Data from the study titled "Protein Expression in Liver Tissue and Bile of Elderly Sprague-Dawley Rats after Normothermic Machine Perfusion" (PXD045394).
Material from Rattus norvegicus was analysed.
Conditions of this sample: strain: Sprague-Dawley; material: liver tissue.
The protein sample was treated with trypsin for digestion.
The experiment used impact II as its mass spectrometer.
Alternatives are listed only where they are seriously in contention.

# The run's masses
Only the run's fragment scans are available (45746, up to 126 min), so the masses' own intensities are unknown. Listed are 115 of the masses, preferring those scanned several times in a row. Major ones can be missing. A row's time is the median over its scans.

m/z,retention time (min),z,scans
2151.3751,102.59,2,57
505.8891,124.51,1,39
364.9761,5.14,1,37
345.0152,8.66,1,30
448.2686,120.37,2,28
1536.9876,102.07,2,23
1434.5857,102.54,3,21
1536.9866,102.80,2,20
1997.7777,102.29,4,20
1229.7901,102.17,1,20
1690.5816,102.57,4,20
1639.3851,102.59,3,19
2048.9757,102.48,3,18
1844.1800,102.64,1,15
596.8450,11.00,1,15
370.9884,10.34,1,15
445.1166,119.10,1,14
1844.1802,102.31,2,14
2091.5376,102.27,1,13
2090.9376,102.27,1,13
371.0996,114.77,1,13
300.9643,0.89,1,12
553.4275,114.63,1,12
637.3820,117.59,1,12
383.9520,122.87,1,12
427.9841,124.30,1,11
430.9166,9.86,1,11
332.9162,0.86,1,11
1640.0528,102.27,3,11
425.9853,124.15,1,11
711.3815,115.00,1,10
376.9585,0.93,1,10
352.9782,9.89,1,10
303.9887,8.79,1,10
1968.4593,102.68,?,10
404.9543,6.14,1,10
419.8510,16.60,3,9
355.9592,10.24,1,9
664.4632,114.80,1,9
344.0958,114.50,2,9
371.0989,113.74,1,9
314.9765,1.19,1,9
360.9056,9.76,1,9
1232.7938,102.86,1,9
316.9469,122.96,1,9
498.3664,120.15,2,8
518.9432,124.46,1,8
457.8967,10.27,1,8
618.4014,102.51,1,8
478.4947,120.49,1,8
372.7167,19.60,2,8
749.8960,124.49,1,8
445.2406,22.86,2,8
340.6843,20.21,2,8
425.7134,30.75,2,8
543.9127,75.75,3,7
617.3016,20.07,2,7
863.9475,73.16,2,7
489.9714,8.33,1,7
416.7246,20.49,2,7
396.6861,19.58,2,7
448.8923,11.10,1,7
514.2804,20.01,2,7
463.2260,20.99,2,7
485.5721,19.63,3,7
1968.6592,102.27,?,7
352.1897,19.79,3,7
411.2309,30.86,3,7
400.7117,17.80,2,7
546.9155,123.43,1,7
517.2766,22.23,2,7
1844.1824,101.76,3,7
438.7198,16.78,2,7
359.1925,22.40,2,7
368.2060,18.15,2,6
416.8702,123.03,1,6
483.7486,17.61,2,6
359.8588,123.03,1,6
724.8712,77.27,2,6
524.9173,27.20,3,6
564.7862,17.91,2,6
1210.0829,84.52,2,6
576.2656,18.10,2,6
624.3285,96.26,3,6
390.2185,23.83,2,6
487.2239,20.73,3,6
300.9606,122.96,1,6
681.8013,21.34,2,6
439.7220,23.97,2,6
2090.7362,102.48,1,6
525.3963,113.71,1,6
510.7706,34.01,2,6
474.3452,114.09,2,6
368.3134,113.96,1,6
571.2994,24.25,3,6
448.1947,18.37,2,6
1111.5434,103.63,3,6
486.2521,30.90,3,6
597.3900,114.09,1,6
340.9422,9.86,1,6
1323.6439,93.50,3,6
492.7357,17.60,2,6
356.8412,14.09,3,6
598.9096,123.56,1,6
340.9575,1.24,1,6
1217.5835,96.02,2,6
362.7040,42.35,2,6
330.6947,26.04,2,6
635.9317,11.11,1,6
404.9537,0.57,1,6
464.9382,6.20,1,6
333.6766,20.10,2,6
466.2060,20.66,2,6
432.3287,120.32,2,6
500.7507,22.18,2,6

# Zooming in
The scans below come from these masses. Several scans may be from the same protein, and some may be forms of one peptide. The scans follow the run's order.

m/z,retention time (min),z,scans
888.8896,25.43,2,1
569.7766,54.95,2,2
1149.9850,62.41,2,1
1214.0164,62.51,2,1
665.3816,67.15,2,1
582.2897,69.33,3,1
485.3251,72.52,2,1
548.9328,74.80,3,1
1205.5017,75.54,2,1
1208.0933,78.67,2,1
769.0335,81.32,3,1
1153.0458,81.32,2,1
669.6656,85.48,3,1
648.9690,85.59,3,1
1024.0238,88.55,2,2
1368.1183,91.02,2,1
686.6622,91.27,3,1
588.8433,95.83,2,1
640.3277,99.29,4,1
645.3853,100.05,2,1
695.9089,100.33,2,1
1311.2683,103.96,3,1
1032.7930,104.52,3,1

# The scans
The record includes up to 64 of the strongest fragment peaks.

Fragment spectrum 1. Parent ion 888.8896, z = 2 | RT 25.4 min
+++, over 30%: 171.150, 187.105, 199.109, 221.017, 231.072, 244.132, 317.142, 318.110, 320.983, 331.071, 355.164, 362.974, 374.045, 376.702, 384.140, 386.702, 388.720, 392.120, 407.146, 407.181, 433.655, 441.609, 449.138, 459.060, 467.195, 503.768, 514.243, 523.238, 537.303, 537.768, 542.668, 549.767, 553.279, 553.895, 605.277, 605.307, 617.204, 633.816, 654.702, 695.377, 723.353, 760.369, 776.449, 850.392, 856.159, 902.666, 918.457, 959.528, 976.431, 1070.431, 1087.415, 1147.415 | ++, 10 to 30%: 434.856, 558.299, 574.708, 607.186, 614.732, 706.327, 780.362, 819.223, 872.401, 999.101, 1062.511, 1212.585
Explained peaks:
- 318.11: b3
- 605.31: y6
- 1062.51: y10
First choice: MADPEGNQETVNSSAAR (60%); alternatively something unlisted (40%)

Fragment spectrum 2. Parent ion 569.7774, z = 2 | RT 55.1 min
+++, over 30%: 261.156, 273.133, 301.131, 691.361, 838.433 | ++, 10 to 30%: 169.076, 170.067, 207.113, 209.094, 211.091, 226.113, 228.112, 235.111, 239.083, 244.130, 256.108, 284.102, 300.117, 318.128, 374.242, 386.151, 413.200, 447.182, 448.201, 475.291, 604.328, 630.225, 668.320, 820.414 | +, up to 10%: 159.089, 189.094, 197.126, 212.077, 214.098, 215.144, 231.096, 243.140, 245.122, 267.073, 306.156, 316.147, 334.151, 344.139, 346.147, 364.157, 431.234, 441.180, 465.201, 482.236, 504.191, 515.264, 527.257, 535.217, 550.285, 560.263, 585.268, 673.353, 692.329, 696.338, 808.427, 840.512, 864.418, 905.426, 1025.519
Explained peaks:
- 159.09: W immonium
- 207.11: int(FS-CO)
- 231.10: int(ET)
- 235.11: int(FS)
- 244.13: y2-NH3
- 261.16: y2
- 273.13: a2
- 284.10: b2-NH3
- 300.12: int(SET-H2O)
- 301.13: b2
- 318.13: int(SET)
- 374.24: y3
- 448.20: b3
- 465.20: int(FSET)
- 475.29: y4
- 604.33: y5
- 673.35: y6-H2O
- 691.36: y6
- 820.41: y7-H2O
- 838.43: y7
First choice: NWFSETLNK (99%)

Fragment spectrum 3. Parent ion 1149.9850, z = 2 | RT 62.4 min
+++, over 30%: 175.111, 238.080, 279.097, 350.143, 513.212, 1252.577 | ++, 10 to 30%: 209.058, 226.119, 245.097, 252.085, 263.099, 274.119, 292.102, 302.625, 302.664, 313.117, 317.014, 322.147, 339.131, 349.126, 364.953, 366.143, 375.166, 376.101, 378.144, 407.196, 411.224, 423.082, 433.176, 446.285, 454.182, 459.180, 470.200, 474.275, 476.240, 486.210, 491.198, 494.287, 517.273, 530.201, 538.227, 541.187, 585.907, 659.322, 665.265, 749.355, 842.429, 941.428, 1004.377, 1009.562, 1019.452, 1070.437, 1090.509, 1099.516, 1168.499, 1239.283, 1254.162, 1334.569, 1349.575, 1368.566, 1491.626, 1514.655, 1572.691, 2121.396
Explained peaks:
- 279.10: b2
- 1252.58: y12
- 1349.58: y13-H2O
- 1514.66: y14
First choice: YDAYGSAGFDPGASSSGQGYWR (55%); alternatively something unlisted (45%)

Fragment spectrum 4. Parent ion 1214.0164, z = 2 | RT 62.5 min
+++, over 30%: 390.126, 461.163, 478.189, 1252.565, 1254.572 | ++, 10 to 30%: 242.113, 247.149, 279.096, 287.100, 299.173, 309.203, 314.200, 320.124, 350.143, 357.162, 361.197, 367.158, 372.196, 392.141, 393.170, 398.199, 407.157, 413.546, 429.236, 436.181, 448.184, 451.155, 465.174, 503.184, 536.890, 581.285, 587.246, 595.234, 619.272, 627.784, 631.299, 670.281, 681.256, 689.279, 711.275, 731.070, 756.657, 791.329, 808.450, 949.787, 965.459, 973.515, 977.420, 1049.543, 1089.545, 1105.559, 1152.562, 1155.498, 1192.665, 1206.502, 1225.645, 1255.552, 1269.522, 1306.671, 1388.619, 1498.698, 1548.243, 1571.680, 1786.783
Explained peaks:
- 320.12: int(GFD)
- 361.20: y2
- 390.13: b3-NH3
- 407.16: b3
- 461.16: b4-NH3
- 478.19: b4
- 581.29: y4
- 681.26: b6-NH3
- 1155.50: y11
- 1252.57: y12
- 1571.68: y15
- 1786.78: y18
First choice: QYDAYGSAGFDPGASSSGQGYWR (90%)

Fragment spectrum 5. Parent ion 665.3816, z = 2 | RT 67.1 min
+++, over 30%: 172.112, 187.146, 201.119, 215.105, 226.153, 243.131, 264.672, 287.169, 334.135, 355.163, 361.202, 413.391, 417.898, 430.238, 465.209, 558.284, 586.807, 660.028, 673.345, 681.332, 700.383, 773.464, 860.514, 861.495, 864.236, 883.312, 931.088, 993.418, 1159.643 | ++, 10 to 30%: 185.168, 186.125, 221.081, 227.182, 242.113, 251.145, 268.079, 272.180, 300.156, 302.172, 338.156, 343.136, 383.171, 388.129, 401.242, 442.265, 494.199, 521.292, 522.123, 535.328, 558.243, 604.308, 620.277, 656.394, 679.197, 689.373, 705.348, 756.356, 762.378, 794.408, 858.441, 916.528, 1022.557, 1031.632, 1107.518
Explained peaks:
- 300.16: b3
- 361.20: y3
- 442.27: y4-H2O
- 773.46: y7
- 860.51: y8
- 1159.64: y11
First choice: AVEGLSTLVVDVK (90%)

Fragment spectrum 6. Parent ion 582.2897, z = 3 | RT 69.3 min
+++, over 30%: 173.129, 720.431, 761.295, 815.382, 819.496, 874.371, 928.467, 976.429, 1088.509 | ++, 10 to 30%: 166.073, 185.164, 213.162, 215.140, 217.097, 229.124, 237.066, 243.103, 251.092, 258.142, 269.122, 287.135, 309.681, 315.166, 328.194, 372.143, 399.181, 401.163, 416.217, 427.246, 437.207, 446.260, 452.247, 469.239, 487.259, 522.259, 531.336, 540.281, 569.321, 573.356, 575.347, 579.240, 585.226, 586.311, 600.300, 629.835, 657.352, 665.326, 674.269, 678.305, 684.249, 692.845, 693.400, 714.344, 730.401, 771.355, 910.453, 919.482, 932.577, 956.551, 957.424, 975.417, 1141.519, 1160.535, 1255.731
Explained peaks: no ion series assigned
First choice: no reliable match

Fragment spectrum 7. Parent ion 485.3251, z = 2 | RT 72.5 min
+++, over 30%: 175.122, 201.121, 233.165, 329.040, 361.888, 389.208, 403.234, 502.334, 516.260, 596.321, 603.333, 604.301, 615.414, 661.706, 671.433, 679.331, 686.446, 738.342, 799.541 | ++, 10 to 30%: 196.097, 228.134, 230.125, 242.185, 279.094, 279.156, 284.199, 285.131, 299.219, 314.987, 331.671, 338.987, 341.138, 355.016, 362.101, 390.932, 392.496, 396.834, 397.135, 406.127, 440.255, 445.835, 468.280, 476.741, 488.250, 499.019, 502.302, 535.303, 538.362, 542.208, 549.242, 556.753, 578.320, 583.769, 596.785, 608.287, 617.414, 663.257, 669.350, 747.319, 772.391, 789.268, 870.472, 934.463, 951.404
Explained peaks:
- 175.12: y1
- 284.20: b3
- 502.33: y4
- 615.41: y5
- 686.45: y6
- 799.54: y7
First choice: VALALTLLR (85%); alternatively something unlisted (15%)

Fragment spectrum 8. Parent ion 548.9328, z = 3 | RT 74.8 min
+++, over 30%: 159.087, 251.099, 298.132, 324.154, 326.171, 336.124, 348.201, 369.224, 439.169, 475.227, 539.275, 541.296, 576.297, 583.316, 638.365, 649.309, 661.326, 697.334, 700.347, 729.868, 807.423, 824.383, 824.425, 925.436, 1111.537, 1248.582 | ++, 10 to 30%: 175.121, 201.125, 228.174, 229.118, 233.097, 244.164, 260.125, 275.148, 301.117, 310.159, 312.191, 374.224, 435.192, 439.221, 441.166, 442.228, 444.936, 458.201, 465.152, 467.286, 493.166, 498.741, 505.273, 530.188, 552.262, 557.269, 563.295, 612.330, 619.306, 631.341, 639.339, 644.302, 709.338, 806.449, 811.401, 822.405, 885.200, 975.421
Explained peaks:
- 175.12: y1
- 697.33: y5
- 729.87: y11²⁺
- 925.44: y7
- 1111.54: y8
- 1248.58: y9
First choice: GEPIHWDLDMYIR (99%)

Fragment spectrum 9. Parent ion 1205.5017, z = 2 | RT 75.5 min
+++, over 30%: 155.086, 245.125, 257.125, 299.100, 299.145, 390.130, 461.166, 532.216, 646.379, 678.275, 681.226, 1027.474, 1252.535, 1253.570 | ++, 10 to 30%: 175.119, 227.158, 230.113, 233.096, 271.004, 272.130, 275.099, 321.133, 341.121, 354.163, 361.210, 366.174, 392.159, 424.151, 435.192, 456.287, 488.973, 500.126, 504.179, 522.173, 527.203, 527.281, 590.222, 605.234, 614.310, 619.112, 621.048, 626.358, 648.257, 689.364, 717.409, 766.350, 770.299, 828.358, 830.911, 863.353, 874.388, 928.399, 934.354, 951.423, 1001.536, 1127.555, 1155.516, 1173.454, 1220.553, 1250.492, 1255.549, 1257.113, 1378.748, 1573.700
Against scan 4, the neutral mass is about 17.03 Da lighter. Recurring here: that scan's y11. Shifted by that mass: that scan's b3 to 390.13, b4 to 461.17.
Explained peaks:
- 175.12: y1
- 275.10: b2
- 390.13: b3
- 461.17: b4
- 766.35: y6
- 1027.47: y9
- 1155.52: y11
First choice: (-17.03)-QYDAYGSAGFDPGASSSGQGYWR (90%)

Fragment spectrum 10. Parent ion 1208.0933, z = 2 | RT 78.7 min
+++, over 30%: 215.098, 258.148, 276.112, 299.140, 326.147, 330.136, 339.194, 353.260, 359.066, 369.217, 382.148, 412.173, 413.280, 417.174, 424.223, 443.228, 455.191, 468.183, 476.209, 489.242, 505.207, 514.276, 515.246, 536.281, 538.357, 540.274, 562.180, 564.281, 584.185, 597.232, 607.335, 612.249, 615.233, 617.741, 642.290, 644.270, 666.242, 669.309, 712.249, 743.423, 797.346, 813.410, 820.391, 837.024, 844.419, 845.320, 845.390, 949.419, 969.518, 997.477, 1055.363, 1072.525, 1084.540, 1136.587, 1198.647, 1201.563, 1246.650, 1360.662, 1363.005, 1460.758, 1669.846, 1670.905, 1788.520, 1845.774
Explained peaks:
- 330.14: b4
- 417.17: b5
- 615.23: b7-NH3
- 813.41: y8
- 969.52: y10
- 1084.54: y11
- 1201.56: b12-NH3
- 1360.66: y13
First choice: GANSSSQNPLVYLDVGADGQPLGR (90%)

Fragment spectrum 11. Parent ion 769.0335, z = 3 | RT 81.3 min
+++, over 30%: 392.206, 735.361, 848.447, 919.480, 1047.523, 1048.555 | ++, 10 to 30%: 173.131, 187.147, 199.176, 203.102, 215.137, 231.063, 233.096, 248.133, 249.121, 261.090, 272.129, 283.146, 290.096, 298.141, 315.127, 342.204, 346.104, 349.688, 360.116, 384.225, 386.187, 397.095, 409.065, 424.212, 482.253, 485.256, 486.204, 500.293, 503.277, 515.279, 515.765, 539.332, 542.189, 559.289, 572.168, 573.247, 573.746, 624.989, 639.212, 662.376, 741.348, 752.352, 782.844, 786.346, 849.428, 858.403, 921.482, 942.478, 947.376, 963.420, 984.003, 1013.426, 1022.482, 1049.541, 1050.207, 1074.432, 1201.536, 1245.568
Explained peaks:
- 290.10: int(SDS)
- 315.13: int(DQA)
- 384.23: int(ALQA)
- 515.28: y10-H2O²⁺
- 515.77: y10-NH3²⁺
- 735.36: y7
- 848.45: y8
- 919.48: y9
- 1047.52: y10
- 1074.43: b9
First choice: VEEEVMNDQALQALSDSLGTR (90%)

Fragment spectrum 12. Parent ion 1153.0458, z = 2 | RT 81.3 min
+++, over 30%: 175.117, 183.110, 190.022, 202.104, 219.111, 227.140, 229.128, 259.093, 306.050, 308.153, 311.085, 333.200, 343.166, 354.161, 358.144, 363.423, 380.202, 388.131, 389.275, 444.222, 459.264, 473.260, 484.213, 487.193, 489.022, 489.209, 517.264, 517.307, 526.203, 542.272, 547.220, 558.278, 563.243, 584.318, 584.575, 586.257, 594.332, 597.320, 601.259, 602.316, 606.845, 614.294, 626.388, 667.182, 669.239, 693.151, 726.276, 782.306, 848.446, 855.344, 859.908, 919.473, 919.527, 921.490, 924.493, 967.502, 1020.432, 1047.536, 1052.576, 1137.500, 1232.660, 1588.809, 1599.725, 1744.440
Same neutral mass as scan 11, in a different charge state and at about the same time. Shared peaks include that scan's y8, y9 and y10.
Explained peaks:
- 175.12: y1
- 487.19: b4
- 586.26: b5
- 848.45: y8
- 919.47: y9
- 1047.54: y10
- 1588.81: y15
First choice: VEEEVMNDQALQALSDSLGTR (90%)

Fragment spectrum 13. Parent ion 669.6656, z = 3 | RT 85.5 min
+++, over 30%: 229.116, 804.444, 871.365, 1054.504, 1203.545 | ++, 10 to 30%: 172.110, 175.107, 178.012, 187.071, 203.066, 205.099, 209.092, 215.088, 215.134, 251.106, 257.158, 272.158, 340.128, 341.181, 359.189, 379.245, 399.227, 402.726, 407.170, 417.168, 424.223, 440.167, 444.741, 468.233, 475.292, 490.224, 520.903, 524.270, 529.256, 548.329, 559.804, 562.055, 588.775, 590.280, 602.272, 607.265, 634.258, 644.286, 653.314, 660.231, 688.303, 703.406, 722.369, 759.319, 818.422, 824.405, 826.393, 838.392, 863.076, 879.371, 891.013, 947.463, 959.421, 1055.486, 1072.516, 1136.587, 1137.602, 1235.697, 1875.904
Explained peaks:
- 229.12: b2
- 257.16: y2-H2O
- 402.73: y7²⁺
- 475.29: y4
- 602.27: b10²⁺
- 703.41: y6
- 804.44: y7
- 947.46: y16²⁺
- 959.42: b8
- 1054.50: b9-H2O
- 1072.52: b9
- 1203.55: b10
- 1875.90: y16-H2O
First choice: LDMFEHVSLMTLDSLQK (90%)

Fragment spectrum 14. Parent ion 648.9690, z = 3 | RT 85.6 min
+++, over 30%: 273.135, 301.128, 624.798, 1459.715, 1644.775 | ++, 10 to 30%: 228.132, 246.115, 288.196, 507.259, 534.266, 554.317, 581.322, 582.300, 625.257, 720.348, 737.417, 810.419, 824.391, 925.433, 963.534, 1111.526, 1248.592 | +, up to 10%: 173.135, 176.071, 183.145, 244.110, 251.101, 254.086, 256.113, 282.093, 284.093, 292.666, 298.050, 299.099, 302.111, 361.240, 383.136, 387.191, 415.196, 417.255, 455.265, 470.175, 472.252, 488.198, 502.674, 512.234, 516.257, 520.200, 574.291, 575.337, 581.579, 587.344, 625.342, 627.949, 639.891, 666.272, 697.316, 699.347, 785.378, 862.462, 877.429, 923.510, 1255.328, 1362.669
Explained peaks:
- 244.11: int(WG)
- 273.14: a2
- 301.13: b2
- 302.11: int(WD)
- 415.20: int(WDL)
- 470.18: b4-NH3
- 582.30: y4
- 624.80: b10²⁺
- 785.38: y12-H2O²⁺
- 810.42: y6
- 925.43: y7
- 1111.53: y8
- 1248.59: b10
- 1644.78: y13
First choice: NWGEPIHWDLDMYIR (85%); alternatively something unlisted (15%)

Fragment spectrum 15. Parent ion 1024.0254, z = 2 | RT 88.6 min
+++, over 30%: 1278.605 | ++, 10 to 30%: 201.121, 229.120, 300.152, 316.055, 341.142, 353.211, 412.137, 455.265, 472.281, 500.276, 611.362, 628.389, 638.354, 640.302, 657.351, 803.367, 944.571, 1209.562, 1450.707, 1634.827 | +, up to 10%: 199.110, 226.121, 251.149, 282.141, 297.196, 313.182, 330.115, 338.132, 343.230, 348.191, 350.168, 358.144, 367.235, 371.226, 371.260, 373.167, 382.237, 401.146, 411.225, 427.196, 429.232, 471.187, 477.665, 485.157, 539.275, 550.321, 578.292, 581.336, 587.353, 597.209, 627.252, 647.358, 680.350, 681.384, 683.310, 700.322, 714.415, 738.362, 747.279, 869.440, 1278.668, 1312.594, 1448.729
Explained peaks:
- 201.12: a2
- 229.12: b2
- 282.14: b3-H2O
- 300.15: b3
- 367.24: int(VGIP)
- 472.28: a5
- 500.28: b5
- 581.34: b6-H2O
- 638.35: b7-H2O
- 738.36: y6
- 1278.61: y11
- 1448.73: y13
- 1634.83: y15
First choice: EVALSVGIPENSIVFMADR (90%)

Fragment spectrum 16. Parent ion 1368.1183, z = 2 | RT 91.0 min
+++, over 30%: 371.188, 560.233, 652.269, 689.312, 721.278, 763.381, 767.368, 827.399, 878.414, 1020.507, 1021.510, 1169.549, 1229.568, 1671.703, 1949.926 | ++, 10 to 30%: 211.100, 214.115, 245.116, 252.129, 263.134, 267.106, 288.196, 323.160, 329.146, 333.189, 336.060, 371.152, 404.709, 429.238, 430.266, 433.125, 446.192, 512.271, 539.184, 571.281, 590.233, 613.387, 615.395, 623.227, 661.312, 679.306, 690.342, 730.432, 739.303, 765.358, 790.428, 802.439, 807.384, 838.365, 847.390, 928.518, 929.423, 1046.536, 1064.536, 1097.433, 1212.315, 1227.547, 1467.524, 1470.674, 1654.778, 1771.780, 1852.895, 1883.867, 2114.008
Explained peaks:
- 429.24: b4
- 661.31: a6
- 689.31: b6
- 763.38: y7
- 878.41: y8
- 1046.54: b9-H2O
- 1064.54: b9
- 1227.55: y10
- 1671.70: y15
- 1883.87: y17
First choice: LSLDEMYLVDSGGQYWDGTTDITR (90%)

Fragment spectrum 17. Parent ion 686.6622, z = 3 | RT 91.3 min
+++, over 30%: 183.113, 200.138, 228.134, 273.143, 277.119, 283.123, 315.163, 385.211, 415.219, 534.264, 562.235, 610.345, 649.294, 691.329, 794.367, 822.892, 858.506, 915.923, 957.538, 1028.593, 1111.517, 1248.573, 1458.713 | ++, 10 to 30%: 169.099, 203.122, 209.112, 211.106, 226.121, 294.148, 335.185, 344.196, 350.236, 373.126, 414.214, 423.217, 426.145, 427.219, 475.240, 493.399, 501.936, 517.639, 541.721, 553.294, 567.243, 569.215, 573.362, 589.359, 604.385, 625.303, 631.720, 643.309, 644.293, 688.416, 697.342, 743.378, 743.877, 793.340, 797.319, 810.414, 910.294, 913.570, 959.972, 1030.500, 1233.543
Explained peaks:
- 200.14: a2
- 211.11: b2-NH3
- 228.13: b2
- 414.21: b3
- 810.41: b7
- 822.89: y13²⁺
- 915.92: y14²⁺
- 1111.52: y8
- 1248.57: b10
- 1458.71: y11
First choice: LNWGEPIHWDLDMYIR (90%)

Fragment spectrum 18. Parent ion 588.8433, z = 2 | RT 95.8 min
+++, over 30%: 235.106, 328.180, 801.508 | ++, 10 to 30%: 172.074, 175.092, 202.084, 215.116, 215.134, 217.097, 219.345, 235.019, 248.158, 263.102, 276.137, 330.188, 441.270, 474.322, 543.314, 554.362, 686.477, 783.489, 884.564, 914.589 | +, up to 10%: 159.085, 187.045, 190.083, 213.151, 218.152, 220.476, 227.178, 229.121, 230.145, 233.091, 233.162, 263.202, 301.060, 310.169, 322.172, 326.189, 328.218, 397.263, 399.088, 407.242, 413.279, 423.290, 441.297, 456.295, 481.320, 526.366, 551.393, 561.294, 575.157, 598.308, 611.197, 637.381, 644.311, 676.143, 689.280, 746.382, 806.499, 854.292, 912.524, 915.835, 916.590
Explained peaks:
- 230.15: y2-H2O
- 235.11: a2
- 248.16: y2
- 263.10: b2
- 441.27: int(IDVL)
- 474.32: y4
- 686.48: y6
- 783.49: y7-H2O
- 801.51: y7
- 914.59: y8
First choice: DFIDVLLLTK (99%)

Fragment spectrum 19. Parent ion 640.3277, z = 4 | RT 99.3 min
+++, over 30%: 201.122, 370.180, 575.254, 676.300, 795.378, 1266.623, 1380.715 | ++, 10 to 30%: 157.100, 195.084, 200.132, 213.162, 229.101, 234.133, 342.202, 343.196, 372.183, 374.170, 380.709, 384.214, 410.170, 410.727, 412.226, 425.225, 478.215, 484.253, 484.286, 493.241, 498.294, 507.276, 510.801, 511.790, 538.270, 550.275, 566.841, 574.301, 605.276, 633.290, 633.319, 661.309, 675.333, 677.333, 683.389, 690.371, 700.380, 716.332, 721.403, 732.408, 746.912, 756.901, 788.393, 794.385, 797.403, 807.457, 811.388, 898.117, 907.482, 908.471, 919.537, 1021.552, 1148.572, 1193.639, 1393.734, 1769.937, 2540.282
Explained peaks:
- 380.71: b6²⁺
- 478.22: y4
- 550.28: b4
- 575.25: y5
- 676.30: y6
- 690.37: b11²⁺
- 746.91: b12²⁺
- 795.38: b20³⁺
- 1266.62: b10
- 1769.94: b14
First choice: RHQQPLLFMDLLYNLTPDGMR (90%)

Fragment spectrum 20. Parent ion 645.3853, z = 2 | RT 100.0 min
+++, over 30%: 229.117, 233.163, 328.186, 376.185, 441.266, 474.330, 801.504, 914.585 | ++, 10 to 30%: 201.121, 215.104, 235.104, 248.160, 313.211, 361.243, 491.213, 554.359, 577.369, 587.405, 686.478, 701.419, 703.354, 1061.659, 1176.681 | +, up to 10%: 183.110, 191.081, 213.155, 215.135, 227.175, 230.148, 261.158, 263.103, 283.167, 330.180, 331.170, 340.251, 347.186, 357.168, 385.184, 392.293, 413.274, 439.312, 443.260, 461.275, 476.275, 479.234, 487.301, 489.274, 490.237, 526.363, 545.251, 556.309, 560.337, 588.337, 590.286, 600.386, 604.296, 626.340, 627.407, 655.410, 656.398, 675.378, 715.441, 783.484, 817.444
Compared with scan 18, this peptide measures about 113.08 Da heavier. Shared peaks include scan 18's y2, y4, y6, y7 and y8. Shifted by that mass: that scan's b2 to 376.19 (b3 here).
Explained peaks:
- 201.12: a2
- 227.18: int(LL)
- 229.12: b2
- 230.15: y2-H2O
- 233.16: int(FI-CO)
- 235.10: int(DF-CO)
- 248.16: y2
- 261.16: int(FI)
- 263.10: int(DF)
- 328.19: int(IDV)
- 361.24: y3
- 376.19: b3
- 441.27: int(IDVL)
- 461.28: a4
- 474.33: y4
- 489.27: b4
- 491.21: int(DFID)
- 587.41: y5
- 604.30: b5
- 686.48: y6
- 703.35: b6
- 783.48: y7-H2O
- 801.50: y7
- 914.59: y8
- 1061.66: y9
- 1176.68: y10
First choice: LDFIDVLLLTK (99%)

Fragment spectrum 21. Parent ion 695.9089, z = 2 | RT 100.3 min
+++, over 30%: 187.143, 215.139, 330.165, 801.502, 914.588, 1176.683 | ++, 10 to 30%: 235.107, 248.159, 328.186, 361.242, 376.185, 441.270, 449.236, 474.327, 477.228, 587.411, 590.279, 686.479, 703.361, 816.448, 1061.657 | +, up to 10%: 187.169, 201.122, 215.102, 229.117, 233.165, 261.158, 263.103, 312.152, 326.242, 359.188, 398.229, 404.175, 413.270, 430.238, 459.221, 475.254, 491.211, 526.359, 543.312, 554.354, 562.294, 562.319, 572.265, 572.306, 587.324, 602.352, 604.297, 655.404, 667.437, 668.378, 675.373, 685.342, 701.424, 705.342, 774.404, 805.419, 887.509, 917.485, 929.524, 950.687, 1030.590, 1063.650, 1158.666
Against scan 20, this peptide measures about 101.05 Da heavier. Shared peaks include that scan's y3, y4, y5, y6, y7, y8, y9 and y10. Shifted by that mass: that scan's b2 to 330.17 (b3 here), b3 to 477.23 (b4 here), b5 to 705.34 (b6 here).
Explained peaks:
- 187.14: a2
- 201.12: int(LD-CO)
- 215.10: int(DV)
- 215.14: b2
- 229.12: int(LD)
- 233.17: int(FI-CO)
- 235.11: int(DF-CO)
- 248.16: y2
- 261.16: int(FI)
- 263.10: int(DF)
- 312.15: b3-H2O
- 326.24: int(VLL)
- 328.19: int(IDV)
- 330.17: b3
- 361.24: y3
- 376.19: int(LDF)
- 441.27: int(IDVL)
- 449.24: a4
- 459.22: b4-H2O
- 474.33: y4
- 475.25: int(FIDV)
- 477.23: b4
- 491.21: int(DFID)
- 572.31: b5-H2O
- 587.41: y5
- 686.48: y6
- 705.34: b6
- 801.50: y7
- 914.59: y8
- 917.49: b8
- 1030.59: b9
- 1061.66: y9
- 1158.67: y10-H2O
- 1176.68: y10
First choice: TLDFIDVLLLTK (99%)

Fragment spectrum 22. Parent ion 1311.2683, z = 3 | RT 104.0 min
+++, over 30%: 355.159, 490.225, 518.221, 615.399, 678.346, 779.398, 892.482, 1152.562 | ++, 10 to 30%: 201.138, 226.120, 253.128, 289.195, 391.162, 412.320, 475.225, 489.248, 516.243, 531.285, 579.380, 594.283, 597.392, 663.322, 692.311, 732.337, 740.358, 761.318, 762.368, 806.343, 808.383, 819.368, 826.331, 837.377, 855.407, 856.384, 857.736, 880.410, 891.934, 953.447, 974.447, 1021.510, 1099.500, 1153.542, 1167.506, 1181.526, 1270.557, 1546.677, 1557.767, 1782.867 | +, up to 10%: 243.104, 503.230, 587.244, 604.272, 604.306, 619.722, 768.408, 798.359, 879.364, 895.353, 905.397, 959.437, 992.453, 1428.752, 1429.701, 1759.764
Explained peaks:
- 355.16: int(PQE)
- 490.23: int(VFDQ)
- 518.22: int(PQEY)
- 531.29: y5
- 594.28: b5
- 678.35: y6
- 762.37: y7-NH3
- 779.40: y7
- 837.38: b8-H2O
- 891.93: y15²⁺
- 892.48: y8
- 1021.51: y9
- 1099.50: b10
- 1152.56: y10
- 1546.68: b14
- 1557.77: y13
- 1759.76: b16
- 1782.87: y15
First choice: IFGEFSSSPFGDFQNVFDQPQEYIMELTFNQAAK (90%)

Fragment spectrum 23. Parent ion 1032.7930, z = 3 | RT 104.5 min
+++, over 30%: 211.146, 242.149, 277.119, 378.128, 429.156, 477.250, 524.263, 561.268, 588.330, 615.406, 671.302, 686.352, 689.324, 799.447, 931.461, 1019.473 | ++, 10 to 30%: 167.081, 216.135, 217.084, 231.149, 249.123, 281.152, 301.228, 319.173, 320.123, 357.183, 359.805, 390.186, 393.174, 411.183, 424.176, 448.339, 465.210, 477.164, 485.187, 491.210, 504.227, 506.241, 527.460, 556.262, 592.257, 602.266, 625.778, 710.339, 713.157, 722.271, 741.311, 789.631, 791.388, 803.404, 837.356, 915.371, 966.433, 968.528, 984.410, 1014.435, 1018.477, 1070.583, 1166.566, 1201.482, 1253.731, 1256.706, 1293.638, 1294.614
Explained peaks:
- 249.12: a2
- 277.12: b2
- 319.17: y3
- 561.27: y5
- 689.32: y6
- 722.27: b7-H2O
- 837.36: b8
- 931.46: y8
- 984.41: b9
- 1018.48: y9
- 1019.47: y9+i
- 1293.64: y12
First choice: EFFGSGDPFSELFDDLGAFSELQNQGSR (90%)

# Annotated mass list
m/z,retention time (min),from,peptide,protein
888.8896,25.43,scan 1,MADPEGNQETVNSSAAR (uncertain),"Trip12, if the peptide is right"
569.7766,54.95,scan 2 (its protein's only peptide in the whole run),NWFSETLNK,Apoc1 (rests on one peptide)
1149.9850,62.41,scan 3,YDAYGSAGFDPGASSSGQGYWR (uncertain),"Dnaja3, if the peptide is right"
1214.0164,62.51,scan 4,QYDAYGSAGFDPGASSSGQGYWR,Dnaja3
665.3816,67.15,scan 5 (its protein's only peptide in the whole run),AVEGLSTLVVDVK,Tymp (rests on one peptide)
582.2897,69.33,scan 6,unknown,-
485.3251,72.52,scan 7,VALALTLLR,Cyp4f1 (or a close relative)
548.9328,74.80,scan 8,GEPIHWDLDMYIR,Ndufb8
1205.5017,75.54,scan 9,(-17.03)-QYDAYGSAGFDPGASSSGQGYWR,Dnaja3
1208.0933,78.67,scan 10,GANSSSQNPLVYLDVGADGQPLGR,Ppif
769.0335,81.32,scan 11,VEEEVMNDQALQALSDSLGTR,Cast
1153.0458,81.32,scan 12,VEEEVMNDQALQALSDSLGTR,Cast
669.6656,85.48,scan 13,LDMFEHVSLMTLDSLQK,Cyp4f1
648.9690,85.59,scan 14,NWGEPIHWDLDMYIR,Ndufb8
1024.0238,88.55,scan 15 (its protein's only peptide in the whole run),EVALSVGIPENSIVFMADR,Ambp (rests on one peptide)
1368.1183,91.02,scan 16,LSLDEMYLVDSGGQYWDGTTDITR,Xpnpep2
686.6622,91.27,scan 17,LNWGEPIHWDLDMYIR,Ndufb8
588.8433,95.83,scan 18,DFIDVLLLTK,Cyp4f1 (or a close relative)
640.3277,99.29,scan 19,RHQQPLLFMDLLYNLTPDGMR,Cyp4f1
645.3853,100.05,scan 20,LDFIDVLLLTK,Cyp4f1 (or a close relative)
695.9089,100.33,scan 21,TLDFIDVLLLTK,Cyp4f1 (or a close relative)
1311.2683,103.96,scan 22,IFGEFSSSPFGDFQNVFDQPQEYIMELTFNQAAK,Dnaja3
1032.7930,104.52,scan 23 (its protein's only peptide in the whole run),EFFGSGDPFSELFDDLGAFSELQNQGSR,Dnajb2 (rests on one peptide)

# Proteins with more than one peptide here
- Scans 4, 9 and 22: 2 peptides of DnaJ homolog subfamily A member 3, mitochondrial (Dnaja3, A6K4R9). These scans cover residues 153-175 and 189-222 of its 480 residues. Scan 3 may belong here too.
- Scans 7, 13, 18, 19, 20 and 21: 6 peptides of Cytochrome P450 4F1 (Cyp4f1, P33274). These scans cover residues 189-205, 235-255, 295-306 and 480-488 of its 524 residues. 4 of the peptides could also come from a close relative.
- Scans 8, 14 and 17: 3 peptides of NADH dehydrogenase [ubiquinone] 1 beta subcomplex subunit 8, mitochondrial (Ndufb8, B2RYS8). These scans cover residues 99-114 of its 186 residues.